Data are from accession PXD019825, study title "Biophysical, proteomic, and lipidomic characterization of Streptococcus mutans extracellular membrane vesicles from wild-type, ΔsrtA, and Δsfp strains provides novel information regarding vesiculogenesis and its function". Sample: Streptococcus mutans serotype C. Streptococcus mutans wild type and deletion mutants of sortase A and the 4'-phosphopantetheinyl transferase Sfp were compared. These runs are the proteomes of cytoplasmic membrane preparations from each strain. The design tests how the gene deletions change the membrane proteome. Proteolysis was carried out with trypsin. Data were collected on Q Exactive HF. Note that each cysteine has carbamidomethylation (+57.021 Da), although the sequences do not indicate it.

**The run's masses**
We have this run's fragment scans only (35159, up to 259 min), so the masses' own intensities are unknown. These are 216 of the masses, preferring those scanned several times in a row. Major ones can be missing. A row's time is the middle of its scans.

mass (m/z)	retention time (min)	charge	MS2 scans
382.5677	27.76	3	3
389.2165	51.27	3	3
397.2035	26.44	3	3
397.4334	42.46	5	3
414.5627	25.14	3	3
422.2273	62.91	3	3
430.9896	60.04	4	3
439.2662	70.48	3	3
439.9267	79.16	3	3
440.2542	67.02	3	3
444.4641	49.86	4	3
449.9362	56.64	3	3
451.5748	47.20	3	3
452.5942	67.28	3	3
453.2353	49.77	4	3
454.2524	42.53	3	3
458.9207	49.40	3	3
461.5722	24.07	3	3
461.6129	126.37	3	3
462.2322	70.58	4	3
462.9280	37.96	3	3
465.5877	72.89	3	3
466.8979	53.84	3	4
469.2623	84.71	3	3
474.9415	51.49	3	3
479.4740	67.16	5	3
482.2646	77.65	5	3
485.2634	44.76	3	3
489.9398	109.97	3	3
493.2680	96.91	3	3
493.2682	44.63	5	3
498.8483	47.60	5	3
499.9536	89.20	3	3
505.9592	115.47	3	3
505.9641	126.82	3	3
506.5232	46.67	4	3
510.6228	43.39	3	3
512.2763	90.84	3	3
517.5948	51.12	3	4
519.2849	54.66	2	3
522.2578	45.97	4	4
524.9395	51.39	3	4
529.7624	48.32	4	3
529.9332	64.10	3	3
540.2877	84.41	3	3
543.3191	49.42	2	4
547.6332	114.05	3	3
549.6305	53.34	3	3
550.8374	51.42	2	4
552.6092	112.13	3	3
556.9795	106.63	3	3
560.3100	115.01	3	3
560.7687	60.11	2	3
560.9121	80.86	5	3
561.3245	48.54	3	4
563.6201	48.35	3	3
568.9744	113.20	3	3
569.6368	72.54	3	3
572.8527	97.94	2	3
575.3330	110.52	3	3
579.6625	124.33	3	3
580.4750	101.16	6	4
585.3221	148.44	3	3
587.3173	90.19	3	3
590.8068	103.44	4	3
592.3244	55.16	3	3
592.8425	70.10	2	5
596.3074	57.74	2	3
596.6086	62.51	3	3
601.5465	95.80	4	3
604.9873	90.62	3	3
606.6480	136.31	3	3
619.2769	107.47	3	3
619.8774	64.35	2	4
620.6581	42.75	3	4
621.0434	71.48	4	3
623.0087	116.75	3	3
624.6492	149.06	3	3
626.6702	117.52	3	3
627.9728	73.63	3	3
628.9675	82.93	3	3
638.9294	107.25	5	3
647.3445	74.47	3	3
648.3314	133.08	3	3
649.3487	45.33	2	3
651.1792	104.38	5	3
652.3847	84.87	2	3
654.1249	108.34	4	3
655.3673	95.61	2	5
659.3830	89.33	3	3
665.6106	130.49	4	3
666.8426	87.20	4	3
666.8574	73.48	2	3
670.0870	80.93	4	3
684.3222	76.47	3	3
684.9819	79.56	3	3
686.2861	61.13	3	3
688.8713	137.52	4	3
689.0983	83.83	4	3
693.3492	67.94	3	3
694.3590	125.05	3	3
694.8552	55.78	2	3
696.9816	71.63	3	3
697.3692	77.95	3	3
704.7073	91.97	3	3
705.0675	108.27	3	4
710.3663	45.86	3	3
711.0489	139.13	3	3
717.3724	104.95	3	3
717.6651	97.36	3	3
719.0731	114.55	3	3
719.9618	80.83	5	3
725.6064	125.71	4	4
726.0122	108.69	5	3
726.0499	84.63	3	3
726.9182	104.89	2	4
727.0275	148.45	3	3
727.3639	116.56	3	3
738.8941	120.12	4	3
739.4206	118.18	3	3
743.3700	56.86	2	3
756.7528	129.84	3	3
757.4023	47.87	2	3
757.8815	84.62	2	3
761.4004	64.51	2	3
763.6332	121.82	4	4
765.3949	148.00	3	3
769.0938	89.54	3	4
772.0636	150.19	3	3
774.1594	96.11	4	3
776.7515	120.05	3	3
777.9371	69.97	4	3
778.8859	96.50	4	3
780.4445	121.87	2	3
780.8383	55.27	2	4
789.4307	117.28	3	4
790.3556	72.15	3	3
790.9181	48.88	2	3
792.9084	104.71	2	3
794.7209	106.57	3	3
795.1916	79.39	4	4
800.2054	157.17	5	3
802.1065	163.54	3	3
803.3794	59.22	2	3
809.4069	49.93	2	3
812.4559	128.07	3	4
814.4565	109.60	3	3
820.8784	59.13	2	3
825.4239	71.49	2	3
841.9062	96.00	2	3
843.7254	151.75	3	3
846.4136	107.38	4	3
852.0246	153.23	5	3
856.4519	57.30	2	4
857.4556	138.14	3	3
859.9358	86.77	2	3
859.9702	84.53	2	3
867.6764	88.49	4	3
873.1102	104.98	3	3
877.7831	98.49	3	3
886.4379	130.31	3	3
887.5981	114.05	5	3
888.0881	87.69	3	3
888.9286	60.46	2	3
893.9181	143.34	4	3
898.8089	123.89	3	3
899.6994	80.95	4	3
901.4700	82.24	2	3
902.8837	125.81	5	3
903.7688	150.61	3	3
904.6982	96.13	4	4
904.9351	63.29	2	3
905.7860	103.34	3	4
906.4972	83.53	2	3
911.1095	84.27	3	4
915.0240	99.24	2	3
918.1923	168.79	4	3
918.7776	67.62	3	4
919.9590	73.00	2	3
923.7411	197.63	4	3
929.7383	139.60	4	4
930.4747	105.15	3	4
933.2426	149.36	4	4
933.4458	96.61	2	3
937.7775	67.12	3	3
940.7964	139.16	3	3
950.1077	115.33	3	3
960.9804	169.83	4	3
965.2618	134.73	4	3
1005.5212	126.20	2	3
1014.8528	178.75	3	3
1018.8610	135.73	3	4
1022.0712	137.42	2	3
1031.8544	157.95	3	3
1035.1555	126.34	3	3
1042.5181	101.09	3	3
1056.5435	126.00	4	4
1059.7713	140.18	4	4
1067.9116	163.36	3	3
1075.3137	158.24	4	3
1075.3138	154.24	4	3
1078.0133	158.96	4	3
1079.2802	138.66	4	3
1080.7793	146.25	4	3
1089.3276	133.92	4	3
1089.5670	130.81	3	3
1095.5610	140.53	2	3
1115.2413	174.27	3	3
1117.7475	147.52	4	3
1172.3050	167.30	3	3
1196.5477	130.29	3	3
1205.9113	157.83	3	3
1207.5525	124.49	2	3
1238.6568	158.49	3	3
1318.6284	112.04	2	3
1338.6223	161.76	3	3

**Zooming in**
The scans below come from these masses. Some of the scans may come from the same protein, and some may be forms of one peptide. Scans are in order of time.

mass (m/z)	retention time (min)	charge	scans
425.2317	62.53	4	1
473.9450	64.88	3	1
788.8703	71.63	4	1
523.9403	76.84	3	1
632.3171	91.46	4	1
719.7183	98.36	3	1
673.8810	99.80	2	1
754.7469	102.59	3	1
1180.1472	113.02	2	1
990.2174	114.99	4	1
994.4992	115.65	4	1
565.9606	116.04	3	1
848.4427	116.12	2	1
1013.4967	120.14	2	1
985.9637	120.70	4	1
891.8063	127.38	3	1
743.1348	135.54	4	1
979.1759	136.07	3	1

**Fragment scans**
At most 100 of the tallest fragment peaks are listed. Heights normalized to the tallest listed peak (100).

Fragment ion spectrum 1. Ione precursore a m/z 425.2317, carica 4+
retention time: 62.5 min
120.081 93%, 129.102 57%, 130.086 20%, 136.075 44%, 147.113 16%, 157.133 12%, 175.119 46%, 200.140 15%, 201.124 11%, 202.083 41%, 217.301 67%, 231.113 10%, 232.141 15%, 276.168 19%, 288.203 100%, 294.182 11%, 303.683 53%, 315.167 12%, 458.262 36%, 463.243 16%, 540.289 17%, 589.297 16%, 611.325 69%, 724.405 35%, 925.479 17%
Peptide call: KTLDMAISNIAHDIR, secure, 99%
Source protein: histidine kinase (IGS65_003055, A0AAX1K3V1)
Explained peaks: 175.119 y1; 201.124 internal-IS; 202.083 internal-SN; 288.203 y2; 315.167 internal-ISN; 458.262 b4; 463.243 y8++; 540.289 y4; 589.297 b5; 611.325 y5; 724.405 y6; 925.479 y8

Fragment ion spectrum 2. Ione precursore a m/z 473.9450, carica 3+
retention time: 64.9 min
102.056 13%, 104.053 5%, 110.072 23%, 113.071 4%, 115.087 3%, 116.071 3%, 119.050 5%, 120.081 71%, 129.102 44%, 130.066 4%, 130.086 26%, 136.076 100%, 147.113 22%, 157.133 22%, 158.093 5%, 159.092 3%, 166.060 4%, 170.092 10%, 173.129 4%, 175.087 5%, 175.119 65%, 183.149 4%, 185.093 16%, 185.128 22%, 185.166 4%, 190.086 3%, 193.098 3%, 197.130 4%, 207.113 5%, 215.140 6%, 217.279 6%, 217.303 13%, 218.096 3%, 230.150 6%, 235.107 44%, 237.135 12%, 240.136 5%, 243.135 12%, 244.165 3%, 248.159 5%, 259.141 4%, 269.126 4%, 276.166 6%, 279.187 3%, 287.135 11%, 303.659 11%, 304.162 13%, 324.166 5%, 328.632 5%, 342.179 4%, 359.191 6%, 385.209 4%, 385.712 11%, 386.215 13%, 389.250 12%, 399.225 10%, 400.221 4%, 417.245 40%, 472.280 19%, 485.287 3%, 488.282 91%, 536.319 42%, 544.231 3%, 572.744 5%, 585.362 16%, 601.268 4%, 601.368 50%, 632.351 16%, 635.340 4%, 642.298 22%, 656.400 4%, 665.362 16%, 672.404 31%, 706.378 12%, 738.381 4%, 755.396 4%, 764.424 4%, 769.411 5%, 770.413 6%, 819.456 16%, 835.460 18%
Peptide call: TKEIIYALALER, secure, 99%
Source protein: Membrane carboxypeptidase, penicillin-binding protein 1b (pbp1b, Q8DS45)
Explained peaks: 102.056 immonium E; 136.076 immonium Y; 157.133 internal-AL-CO; 158.093 y1-NH3; 175.119 y1; 185.128 internal-AL; 207.113 internal-YA-CO; 215.140 internal-EI-CO; 230.150 b2; 235.107 internal-YA; 243.135 internal-EI; 287.135 y2-NH3; 304.162 y2; 359.191 b3; 400.221 y3-NH3; 417.245 y3; 472.280 b4; 488.282 y4; 585.362 b5; 601.368 y5; 672.404 y6; 819.456 b7; 835.460 y7
Another precursor seems to contribute: VHSFGNIEFLTR (3+, m/z 473.92): 237.135 b2; 276.166 y2; 324.166 b3; 389.250 y3; 536.319 y4; 642.298 b6; 665.362 y5

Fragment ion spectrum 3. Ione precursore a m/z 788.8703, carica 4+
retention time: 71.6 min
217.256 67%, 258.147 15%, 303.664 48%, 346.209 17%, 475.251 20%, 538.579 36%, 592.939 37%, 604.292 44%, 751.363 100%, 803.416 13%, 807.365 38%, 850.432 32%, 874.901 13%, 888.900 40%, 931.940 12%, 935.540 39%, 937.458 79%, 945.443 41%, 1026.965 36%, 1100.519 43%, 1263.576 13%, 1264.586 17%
Peptide call: DFKRPQASQTDSHDYLYYSVFEEAQK, probable, 90%
Source protein: Membrane carboxypeptidase, penicillin-binding protein 1b (pbp1b, Q8DS45)
Explained peaks: 258.147 y2-NH3; 346.209 y3; 475.251 y4; 538.579 b14+++; 592.939 b15+++; 604.292 y5; 751.363 y6; 807.365 b14++; 850.432 y7; 888.900 b15++; 937.458 y8; 945.443 b16++; 1026.965 b17++; 1100.519 y9; 1263.576 y10; 1264.586 y10 isotope

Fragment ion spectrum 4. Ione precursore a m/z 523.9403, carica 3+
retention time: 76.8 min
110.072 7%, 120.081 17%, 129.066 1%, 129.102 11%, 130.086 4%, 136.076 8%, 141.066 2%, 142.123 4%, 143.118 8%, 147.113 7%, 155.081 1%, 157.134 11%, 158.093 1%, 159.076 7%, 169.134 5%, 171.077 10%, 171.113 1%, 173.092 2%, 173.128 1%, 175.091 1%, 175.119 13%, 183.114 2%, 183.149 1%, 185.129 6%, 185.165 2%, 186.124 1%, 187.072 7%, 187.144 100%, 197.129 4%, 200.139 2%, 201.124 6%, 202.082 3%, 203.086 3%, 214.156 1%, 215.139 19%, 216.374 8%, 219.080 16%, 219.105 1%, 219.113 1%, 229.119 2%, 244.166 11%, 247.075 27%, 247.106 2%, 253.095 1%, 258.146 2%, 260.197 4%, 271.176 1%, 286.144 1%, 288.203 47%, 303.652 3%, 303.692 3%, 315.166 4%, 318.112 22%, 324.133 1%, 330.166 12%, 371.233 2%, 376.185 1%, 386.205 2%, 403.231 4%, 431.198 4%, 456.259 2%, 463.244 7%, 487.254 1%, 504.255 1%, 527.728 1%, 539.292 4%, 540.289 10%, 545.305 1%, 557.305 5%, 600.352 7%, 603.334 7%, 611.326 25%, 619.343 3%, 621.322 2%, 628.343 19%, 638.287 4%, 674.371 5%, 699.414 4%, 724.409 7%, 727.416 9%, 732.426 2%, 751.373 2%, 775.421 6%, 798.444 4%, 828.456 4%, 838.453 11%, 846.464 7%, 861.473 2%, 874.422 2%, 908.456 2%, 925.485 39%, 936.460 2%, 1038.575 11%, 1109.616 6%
Against scan 1, the neutral mass is about 128.10 Da lighter. Shared peaks include scan 1's y1, y2, y4, y5, y6, y8 and y8++. Moved by the same mass: scan 1's b4 to 330.166 (b3 here).
Peptide call: TLDMAISNIAHDIR, secure, 99%
Source protein: histidine kinase (IGS65_003055, A0AAX1K3V1)
Explained peaks: 110.072 immonium H; 157.134 internal-AI-CO; 158.093 y1-NH3; 173.128 internal-IS-CO; 175.091 internal-MA-CO; 175.119 y1; 183.114 internal-IS-H2O; 185.129 internal-AI; 187.144 a2; 197.129 b2-H2O; 201.124 internal-IS; 202.082 internal-SN; 203.086 internal-MA; 215.139 b2; 219.080 internal-DM-CO; 229.119 internal-LD; 247.075 internal-DM; 253.095 internal-HD; 271.176 y2-NH3; 288.203 y2; 315.166 internal-ISN; 318.112 internal-DMA; 330.166 b3; 386.205 y3-NH3; 403.231 y3; 431.198 internal-LDMA; 463.244 y8++; 540.289 y4; 611.326 y5; 724.409 y6; 838.453 y7; 908.456 y8-NH3; 925.485 y8; 1038.575 y9; 1109.616 y10

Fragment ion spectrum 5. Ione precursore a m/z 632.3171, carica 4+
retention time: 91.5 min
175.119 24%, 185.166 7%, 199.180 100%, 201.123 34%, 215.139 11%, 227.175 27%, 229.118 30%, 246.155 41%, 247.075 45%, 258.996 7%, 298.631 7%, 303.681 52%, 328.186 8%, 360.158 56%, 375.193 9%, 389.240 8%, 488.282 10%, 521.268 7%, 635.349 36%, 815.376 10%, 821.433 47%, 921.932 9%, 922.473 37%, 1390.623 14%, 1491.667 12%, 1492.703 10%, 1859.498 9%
Peptide call: IIMDLVVNHTSDEHTWFIEAR, secure, 99%
Source protein: a variant or close relative of Glucan 1,6-alpha-glucosidase (dexB, Q99040)
Explained peaks: 175.119 y1; 199.180 a2; 201.123 internal-DL-CO; 227.175 b2; 229.118 internal-DL; 246.155 y2; 247.075 internal-MD; 328.186 internal-DLV; 360.158 internal-IMD; 375.193 y3; 488.282 y4; 521.268 y8-H2O++; 635.349 y5; 821.433 y6; 922.473 y7; 1390.623 y11; 1491.667 y12

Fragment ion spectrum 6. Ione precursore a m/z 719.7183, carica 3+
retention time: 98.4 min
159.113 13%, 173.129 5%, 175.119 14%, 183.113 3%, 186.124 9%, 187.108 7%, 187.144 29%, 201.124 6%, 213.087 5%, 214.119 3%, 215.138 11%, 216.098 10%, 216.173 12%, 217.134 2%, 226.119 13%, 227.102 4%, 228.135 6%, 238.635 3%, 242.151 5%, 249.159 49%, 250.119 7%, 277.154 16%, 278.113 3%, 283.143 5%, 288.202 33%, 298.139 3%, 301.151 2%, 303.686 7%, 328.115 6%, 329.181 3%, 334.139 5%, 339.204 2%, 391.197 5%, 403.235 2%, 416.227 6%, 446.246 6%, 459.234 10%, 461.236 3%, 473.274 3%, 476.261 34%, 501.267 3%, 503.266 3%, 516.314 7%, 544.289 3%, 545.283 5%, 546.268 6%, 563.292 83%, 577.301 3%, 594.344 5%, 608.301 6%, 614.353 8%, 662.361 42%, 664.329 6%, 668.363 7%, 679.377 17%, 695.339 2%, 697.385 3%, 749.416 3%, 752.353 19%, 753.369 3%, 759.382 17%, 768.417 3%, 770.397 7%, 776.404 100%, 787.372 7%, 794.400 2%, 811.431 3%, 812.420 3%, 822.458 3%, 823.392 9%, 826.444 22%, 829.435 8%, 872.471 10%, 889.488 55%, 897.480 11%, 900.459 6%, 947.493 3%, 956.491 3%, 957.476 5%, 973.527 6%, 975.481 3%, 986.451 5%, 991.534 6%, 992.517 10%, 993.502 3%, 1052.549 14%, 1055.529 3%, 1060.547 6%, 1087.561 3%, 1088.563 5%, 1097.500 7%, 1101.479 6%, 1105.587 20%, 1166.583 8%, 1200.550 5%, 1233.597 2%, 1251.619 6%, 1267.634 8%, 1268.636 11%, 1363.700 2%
Peptide call: YIGKDSILTNYLNVSPFGR, secure, 99%
Source protein: Membrane carboxypeptidase, penicillin-binding protein 1b (pbp1b, Q8DS45)
Explained peaks: 159.113 internal-VS-CO; 173.129 internal-SI-CO; 175.119 y1; 183.113 internal-SI-H2O; 186.124 internal-GK; 187.108 internal-VS; 187.144 internal-LT-CO; 201.124 internal-SI; 214.119 internal-NV; 215.138 internal-LT; 216.098 internal-TN; 228.135 internal-LN; 238.635 y4++; 249.159 a2; 250.119 internal-NY-CO; 277.154 b2; 278.113 internal-NY; 301.151 internal-GKD; 329.181 internal-LTN; 391.197 internal-NYL; 459.234 y4-NH3; 476.261 y4; 544.289 b10-H2O++; 545.283 y5-H2O; 546.268 y5-NH3; 563.292 y5; 577.301 b5; 662.361 y6; 664.329 b6; 759.382 y7-NH3; 776.404 y7; 889.488 y8; 973.527 b9-H2O; 1052.549 y9; 1088.563 b10-NH3; 1105.587 b10; 1166.583 y10; 1251.619 b11-NH3; 1267.634 y11; 1268.636 y11 isotope

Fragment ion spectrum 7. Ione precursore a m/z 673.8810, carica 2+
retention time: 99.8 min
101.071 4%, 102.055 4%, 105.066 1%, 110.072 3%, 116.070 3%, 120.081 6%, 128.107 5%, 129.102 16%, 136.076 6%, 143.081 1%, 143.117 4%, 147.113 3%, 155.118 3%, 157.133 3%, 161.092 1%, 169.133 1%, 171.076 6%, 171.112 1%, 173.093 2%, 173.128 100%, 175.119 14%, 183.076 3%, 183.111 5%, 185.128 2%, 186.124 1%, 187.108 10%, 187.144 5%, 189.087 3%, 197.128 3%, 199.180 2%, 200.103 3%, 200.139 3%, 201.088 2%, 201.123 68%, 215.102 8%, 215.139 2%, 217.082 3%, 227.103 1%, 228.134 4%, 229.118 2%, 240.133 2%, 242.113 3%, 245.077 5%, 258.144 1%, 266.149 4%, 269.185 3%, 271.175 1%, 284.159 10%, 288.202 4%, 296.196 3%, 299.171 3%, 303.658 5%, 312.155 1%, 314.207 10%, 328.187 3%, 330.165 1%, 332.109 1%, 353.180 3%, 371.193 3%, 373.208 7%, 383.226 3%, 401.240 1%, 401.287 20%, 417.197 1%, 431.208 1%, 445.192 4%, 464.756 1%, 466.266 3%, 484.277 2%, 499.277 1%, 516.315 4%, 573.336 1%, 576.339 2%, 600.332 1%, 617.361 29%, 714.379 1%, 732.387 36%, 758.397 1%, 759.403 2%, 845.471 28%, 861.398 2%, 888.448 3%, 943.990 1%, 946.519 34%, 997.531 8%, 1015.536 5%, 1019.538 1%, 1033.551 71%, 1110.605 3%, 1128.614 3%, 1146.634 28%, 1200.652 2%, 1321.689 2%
Peptide call: SIISTIDTDLLR, secure, 99%
Source protein: Membrane carboxypeptidase, penicillin-binding protein 1b (pbp1b, Q8DS45)
Explained peaks: 161.092 internal-ST-CO; 171.076 internal-ST-H2O; 173.128 a2; 175.119 y1; 183.111 b2-H2O; 187.144 internal-TI-CO; 189.087 internal-ST; 197.128 internal-TI-H2O; 201.123 b2; 215.139 internal-TI; 217.082 internal-DT; 229.118 internal-ID; 271.175 y2-NH3; 288.202 y2; 296.196 b3-H2O; 312.155 internal-TID-H2O; 314.207 b3; 330.165 internal-TID; 332.109 internal-DTD; 383.226 b4-H2O; 401.240 b4; 401.287 y3; 417.197 internal-STID; 445.192 internal-IDTD; 464.756 y8-H2O++; 484.277 b5-H2O; 516.315 y4; 600.332 y5-NH3; 617.361 y5; 714.379 y6-H2O; 732.387 y6; 845.471 y7; 946.519 y8; 1015.536 y9-H2O; 1033.551 y9; 1146.634 y10

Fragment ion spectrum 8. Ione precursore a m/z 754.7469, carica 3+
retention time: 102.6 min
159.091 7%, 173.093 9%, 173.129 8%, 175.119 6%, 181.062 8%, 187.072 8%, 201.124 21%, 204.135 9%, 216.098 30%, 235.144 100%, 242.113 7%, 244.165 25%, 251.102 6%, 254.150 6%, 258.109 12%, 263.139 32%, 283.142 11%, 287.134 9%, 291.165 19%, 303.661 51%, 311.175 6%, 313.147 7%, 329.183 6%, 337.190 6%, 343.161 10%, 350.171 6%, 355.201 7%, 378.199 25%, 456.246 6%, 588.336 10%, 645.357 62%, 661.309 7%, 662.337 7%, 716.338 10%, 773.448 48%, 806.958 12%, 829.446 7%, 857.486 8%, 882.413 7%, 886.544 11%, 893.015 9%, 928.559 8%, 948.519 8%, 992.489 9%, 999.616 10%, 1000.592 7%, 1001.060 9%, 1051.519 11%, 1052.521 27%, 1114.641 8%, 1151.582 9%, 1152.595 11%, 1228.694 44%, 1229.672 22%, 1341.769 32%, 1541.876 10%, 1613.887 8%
Peptide call: VYSQATASILNDLLKGPISSGK, secure, 99%
Source protein: Membrane carboxypeptidase, penicillin-binding protein 1b (pbp1b, Q8DS45)
Explained peaks: 173.093 internal-AT; 173.129 internal-SI-CO; 201.124 internal-SI; 204.135 y2; 216.098 internal-SQ; 235.144 a2; 251.102 internal-YS; 263.139 b2; 287.134 internal-SQA; 291.165 y3; 343.161 internal-LND; 350.171 b3; 378.199 y4; 456.246 internal-ILND; 588.336 y6; 645.357 y7; 773.448 y8; 806.958 y16++; 829.446 b16-NH3++; 857.486 y17++; 886.544 y9; 893.015 y18++; 948.519 y19-NH3++; 999.616 y10; 1114.641 y11; 1228.694 y12; 1341.769 y13; 1541.876 y15

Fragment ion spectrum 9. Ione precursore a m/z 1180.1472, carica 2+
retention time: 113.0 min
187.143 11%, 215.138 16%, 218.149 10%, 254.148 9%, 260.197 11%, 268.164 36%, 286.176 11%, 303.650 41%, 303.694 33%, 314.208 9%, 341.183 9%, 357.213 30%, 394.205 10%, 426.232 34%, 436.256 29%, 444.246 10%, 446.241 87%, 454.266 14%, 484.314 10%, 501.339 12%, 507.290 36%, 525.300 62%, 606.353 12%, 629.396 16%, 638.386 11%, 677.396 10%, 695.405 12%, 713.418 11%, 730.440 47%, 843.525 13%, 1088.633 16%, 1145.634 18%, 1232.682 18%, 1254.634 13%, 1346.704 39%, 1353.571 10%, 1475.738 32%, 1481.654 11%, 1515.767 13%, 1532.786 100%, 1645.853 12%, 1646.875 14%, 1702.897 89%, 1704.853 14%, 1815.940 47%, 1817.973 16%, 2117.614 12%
Peptide call: ATLASVLGLGENSGGSTLTQQLLK via the M+1 peak, secure, 99%
Source protein: Membrane carboxypeptidase, penicillin-binding protein 1b (pbp1b, Q8DS45)
Explained peaks: 187.143 internal-TL-CO; 215.138 internal-TL; 260.197 y2; 268.164 b3-H2O; 286.176 b3; 357.213 b4; 426.232 b5-H2O; 444.246 b5; 484.314 y4-NH3; 501.339 y4; 525.300 b6-H2O; 629.396 y5; 638.386 b7-H2O; 695.405 b8-H2O; 713.418 b8; 730.440 y6; 843.525 y7; 1088.633 y10; 1145.634 y11; 1232.682 y12; 1346.704 y13; 1515.767 b17; 1532.786 y15; 1645.853 y16; 1702.897 y17

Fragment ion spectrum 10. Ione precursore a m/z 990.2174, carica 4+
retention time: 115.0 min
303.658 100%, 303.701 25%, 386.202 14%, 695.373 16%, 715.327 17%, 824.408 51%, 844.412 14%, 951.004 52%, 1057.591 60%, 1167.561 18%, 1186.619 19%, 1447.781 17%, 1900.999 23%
Peptide call: GTPYIYQGEEIGM[+15.9949]TNYPFKDLNELDDIESLNYAK via the M+1 peak, uncertain, 50% or something else, uncertain, 50%
Source protein: Glucan 1,6-alpha-glucosidase (dexB, Q99040), if the peptide is right
Explained peaks: 695.373 y6; 824.408 y7; 1167.561 y10

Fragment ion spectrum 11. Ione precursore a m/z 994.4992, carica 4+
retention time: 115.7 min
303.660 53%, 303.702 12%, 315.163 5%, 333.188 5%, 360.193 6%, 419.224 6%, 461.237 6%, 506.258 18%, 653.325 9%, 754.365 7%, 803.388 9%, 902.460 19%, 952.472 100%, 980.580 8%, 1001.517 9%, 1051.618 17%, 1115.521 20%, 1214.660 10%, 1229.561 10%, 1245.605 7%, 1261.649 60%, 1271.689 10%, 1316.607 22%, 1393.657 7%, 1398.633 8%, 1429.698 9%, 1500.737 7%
Peptide call: SPGSSIKPLLAYGPAIDQGLMGSSSMLSNYPTTFSSGQK, probable, 90%
Source protein: Membrane carboxypeptidase, penicillin-binding protein 1b (pbp1b, Q8DS45)
Explained peaks: 315.163 y3-NH3; 419.224 y4; 506.258 y5; 653.325 y6; 754.365 y7; 952.472 y9; 980.580 b10; 1051.618 b11; 1115.521 y10; 1214.660 b12; 1229.561 y11; 1271.689 b13; 1316.607 y12; 1429.698 y13

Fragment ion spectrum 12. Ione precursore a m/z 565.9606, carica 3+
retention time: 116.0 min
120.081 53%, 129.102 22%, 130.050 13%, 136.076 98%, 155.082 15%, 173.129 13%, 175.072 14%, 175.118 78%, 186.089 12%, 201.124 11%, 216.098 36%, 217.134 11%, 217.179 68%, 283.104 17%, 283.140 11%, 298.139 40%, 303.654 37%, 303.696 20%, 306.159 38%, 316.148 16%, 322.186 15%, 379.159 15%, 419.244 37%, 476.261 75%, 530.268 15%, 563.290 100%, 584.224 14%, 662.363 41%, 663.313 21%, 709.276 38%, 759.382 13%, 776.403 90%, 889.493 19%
Against scan 6, the neutral mass is about 461.27 Da lighter. The peaks in common include scan 6's y1, y4, y5, y6, y7 and y8.
Peptide call: DSILTNYLNVSPFGR, secure, 99%
Source protein: Membrane carboxypeptidase, penicillin-binding protein 1b (pbp1b, Q8DS45)
Explained peaks: 120.081 immonium F; 136.076 immonium Y; 173.129 internal-SI-CO; 175.072 a2; 175.118 y1; 201.124 internal-SI; 216.098 internal-TN; 298.139 b3-H2O; 316.148 b3; 379.159 internal-TNY; 476.261 y4; 563.290 y5; 662.363 y6; 759.382 y7-NH3; 776.403 y7; 889.493 y8

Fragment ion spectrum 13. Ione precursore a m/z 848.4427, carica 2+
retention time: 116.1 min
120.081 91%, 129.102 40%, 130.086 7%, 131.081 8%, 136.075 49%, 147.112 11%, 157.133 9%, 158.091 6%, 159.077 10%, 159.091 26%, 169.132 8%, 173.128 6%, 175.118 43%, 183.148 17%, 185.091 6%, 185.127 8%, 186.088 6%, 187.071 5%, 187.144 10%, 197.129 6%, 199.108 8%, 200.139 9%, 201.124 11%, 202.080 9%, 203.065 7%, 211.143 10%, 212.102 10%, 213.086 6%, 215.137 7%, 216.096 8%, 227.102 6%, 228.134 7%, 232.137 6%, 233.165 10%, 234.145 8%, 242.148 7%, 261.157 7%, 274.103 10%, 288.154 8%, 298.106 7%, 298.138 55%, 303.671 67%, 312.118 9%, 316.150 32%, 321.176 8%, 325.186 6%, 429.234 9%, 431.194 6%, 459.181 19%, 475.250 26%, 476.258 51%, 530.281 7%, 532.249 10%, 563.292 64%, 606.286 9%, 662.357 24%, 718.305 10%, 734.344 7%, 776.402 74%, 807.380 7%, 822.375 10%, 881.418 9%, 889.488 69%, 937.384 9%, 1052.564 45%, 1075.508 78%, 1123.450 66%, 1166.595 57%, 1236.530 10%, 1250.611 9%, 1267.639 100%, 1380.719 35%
Same neutral mass as scan 12, at another charge and at about the same time. The peaks in common include scan 12's b3, y1, y4, y5, y6, y7 and y8.
Peptide call: DSILTNYLNVSPFGR, secure, 99%
Source protein: Membrane carboxypeptidase, penicillin-binding protein 1b (pbp1b, Q8DS45)
Explained peaks: 120.081 immonium F; 136.075 immonium Y; 158.091 y1-NH3; 173.128 internal-SI-CO; 175.118 y1; 185.091 internal-SP; 187.144 internal-LT-CO; 197.129 internal-LT-H2O; 200.139 internal-LN-CO; 201.124 internal-SI; 203.065 b2; 215.137 internal-LT; 216.096 internal-TN; 228.134 internal-LN; 232.137 y2; 288.154 a3; 298.138 b3-H2O; 316.150 b3; 429.234 b4; 476.258 y4; 530.281 b5; 563.292 y5; 662.357 y6; 776.402 y7; 807.380 b7; 889.488 y8; 1052.564 y9; 1166.595 y10; 1250.611 y11-NH3; 1267.639 y11; 1380.719 y12

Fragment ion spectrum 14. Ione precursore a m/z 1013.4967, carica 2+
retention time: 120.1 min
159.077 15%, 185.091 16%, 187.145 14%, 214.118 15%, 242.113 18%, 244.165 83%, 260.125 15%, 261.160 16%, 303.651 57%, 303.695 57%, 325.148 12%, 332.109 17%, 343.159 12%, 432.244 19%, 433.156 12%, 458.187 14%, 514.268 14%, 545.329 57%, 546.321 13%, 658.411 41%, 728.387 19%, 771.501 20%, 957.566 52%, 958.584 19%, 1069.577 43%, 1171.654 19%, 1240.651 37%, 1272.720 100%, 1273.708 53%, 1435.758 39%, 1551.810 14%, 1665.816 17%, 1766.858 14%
Peptide call: TGTTDDYTDVWLILSTPK, probable, 90%
Source protein: Membrane carboxypeptidase, penicillin-binding protein 1b (pbp1b, Q8DS45)
Explained peaks: 159.077 b2; 242.113 b3-H2O; 244.165 y2; 260.125 b3; 332.109 internal-TDD; 343.159 b4-H2O; 432.244 y4; 433.156 internal-TTDD; 458.187 b5-H2O; 514.268 internal-DVWL; 545.329 y5; 658.411 y6; 771.501 y7; 957.566 y8; 1171.654 y10; 1272.720 y11; 1435.758 y12; 1665.816 y14; 1766.858 y15

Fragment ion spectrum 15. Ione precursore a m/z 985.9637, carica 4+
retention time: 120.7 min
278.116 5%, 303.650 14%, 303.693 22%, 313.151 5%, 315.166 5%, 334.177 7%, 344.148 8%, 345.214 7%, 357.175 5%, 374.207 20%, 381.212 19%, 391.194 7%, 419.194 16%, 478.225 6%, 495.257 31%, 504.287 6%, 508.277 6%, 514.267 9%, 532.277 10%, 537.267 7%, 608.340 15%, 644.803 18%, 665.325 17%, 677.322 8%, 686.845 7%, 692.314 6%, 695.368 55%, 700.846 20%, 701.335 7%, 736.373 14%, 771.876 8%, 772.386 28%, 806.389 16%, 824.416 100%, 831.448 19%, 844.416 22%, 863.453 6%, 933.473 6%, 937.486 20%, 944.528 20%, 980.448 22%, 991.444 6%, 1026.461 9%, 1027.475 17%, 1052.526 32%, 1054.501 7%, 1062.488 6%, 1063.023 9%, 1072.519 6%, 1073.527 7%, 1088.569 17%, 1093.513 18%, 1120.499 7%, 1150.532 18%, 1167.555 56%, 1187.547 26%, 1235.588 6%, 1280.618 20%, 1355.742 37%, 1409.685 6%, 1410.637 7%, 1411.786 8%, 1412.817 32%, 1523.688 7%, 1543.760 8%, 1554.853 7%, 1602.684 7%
Peptide call: GTPYIYQGEEIGMTNYPFKDLNELDDIESLNYAK, probable, 90%
Source protein: Glucan 1,6-alpha-glucosidase (dexB, Q99040)
Explained peaks: 278.116 internal-NY; 315.166 internal-SLN; 344.148 internal-LDD; 357.175 internal-LNE; 374.207 internal-PYI; 381.212 y3; 419.194 b4; 478.225 y4-NH3; 495.257 y4; 514.267 b5-H2O; 532.277 b5; 537.267 internal-PYIY; 608.340 y5; 665.325 internal-PYIYQ; 677.322 b6-H2O; 695.368 y6; 824.416 y7; 991.444 b9-H2O; 1052.526 y9; 1120.499 b10-H2O; 1150.532 y10-NH3; 1167.555 y10; 1409.685 y12; 1523.688 b14-NH3

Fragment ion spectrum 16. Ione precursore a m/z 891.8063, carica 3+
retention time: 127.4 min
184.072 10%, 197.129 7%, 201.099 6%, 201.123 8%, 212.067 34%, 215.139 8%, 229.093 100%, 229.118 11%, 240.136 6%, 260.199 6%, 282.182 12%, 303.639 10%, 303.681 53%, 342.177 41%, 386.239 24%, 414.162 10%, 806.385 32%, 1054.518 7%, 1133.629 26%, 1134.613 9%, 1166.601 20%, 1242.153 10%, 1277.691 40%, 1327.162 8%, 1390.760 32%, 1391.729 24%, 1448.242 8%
Peptide call: no peptide assigned

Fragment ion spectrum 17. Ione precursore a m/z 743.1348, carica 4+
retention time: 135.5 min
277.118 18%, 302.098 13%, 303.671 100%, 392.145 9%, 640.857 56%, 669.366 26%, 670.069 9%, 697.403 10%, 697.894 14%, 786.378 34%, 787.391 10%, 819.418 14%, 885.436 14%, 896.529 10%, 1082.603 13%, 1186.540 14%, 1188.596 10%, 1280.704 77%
Peptide call: KENDWLVDADFELLPTADKVFAYLR via the M+1 peak, probable, 90%
Source protein: Glucan 1,6-alpha-glucosidase (dexB, Q99040)
Explained peaks: 277.118 internal-FE; 302.098 internal-DAD; 392.145 internal-DFE; 640.857 y11++; 669.366 y5; 697.403 y12++; 786.378 b6; 885.436 b7; 896.529 y7; 1082.603 y9; 1186.540 b10; 1280.704 y11

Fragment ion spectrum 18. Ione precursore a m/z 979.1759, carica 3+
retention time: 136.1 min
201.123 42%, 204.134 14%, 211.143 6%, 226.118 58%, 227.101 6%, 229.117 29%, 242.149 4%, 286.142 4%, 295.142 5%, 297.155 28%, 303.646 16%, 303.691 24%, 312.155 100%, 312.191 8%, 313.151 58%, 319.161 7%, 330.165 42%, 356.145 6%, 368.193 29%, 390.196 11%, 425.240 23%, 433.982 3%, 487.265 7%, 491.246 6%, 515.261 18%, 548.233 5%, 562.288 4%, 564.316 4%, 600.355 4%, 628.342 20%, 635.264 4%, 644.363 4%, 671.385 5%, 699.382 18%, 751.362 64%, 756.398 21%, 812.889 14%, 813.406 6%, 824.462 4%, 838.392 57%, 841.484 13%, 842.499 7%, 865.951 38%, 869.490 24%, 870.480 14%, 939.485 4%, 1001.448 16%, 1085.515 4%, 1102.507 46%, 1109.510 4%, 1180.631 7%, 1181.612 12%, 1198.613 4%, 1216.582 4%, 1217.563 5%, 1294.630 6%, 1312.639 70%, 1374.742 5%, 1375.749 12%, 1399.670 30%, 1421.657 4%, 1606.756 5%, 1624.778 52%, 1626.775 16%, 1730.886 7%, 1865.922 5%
Peptide call: DLTIPQAAFLAGLPQSPITYSPYTADGK, secure, 99%
Source protein: Membrane carboxypeptidase, penicillin-binding protein 1b (pbp1b, Q8DS45)
Explained peaks: 201.123 a2; 204.134 y2; 211.143 internal-IP; 226.118 internal-PQ; 229.117 b2; 242.149 internal-LAG; 295.142 internal-PQS-H2O; 297.155 internal-PQA; 312.155 b3-H2O; 312.191 internal-TIP; 313.151 internal-PQS; 319.161 y3; 330.165 b3; 368.193 internal-PQAA; 390.196 y4; 425.240 b4-H2O; 491.246 y5; 515.261 internal-PQAAF; 548.233 internal-PYTAD; 562.288 internal-PITYS; 628.342 internal-PQAAFL; 751.362 y7; 812.889 y15++; 838.392 y8; 939.485 b9-H2O; 1001.448 y9; 1102.507 y10; 1180.631 b12-H2O; 1181.612 b12-NH3; 1198.613 y23++; 1294.630 y12-H2O; 1312.639 y12; 1399.670 y13; 1606.756 y15-H2O; 1624.778 y15; 1865.922 y18

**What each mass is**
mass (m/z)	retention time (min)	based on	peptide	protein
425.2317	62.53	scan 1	KTLDMAISNIAHDIR	histidine kinase (A0AAX1K3V1)
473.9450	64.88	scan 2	TKEIIYALALER	pbp1b
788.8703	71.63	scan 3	DFKRPQASQTDSHDYLYYSVFEEAQK	pbp1b
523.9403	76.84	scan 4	TLDMAISNIAHDIR	histidine kinase (A0AAX1K3V1)
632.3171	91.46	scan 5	IIMDLVVNHTSDEHTWFIEAR	a variant or close relative of dexB
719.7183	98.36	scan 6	YIGKDSILTNYLNVSPFGR	pbp1b
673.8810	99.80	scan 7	SIISTIDTDLLR	pbp1b
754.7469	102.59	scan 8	VYSQATASILNDLLKGPISSGK	pbp1b
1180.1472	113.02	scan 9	ATLASVLGLGENSGGSTLTQQLLK via the M+1 peak	pbp1b
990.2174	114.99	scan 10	GTPYIYQGEEIGM[+15.9949]TNYPFKDLNELDDIESLNYAK via the M+1 peak (uncertain)	dexB, if the peptide is right
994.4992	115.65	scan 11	SPGSSIKPLLAYGPAIDQGLMGSSSMLSNYPTTFSSGQK	pbp1b
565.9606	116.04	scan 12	DSILTNYLNVSPFGR	pbp1b
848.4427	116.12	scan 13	DSILTNYLNVSPFGR	pbp1b
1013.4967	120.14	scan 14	TGTTDDYTDVWLILSTPK	pbp1b
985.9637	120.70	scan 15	GTPYIYQGEEIGMTNYPFKDLNELDDIESLNYAK	dexB
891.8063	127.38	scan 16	unassigned	-
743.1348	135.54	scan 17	KENDWLVDADFELLPTADKVFAYLR via the M+1 peak	dexB
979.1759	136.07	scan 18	DLTIPQAAFLAGLPQSPITYSPYTADGK	pbp1b

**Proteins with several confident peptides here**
- Scans 1 and 4: 2 peptides of histidine kinase (IGS65_003055, A0AAX1K3V1). These scans cover residues 81-95 of its 292 residues.
- Scans 2, 3, 6, 7, 8, 9, 11, 12, 13, 14 and 18: 10 peptides of Membrane carboxypeptidase, penicillin-binding protein 1b (pbp1b, Q8DS45). These scans cover residues 109-120, 158-181, 195-225, 249-276, 319-344, 452-490, 602-623 and 647-664 of its 784 residues.
- Scans 5, 15 and 17: 3 peptides of Glucan 1,6-alpha-glucosidase (dexB, Q99040) or of its close relatives. Scan 10 may belong here too.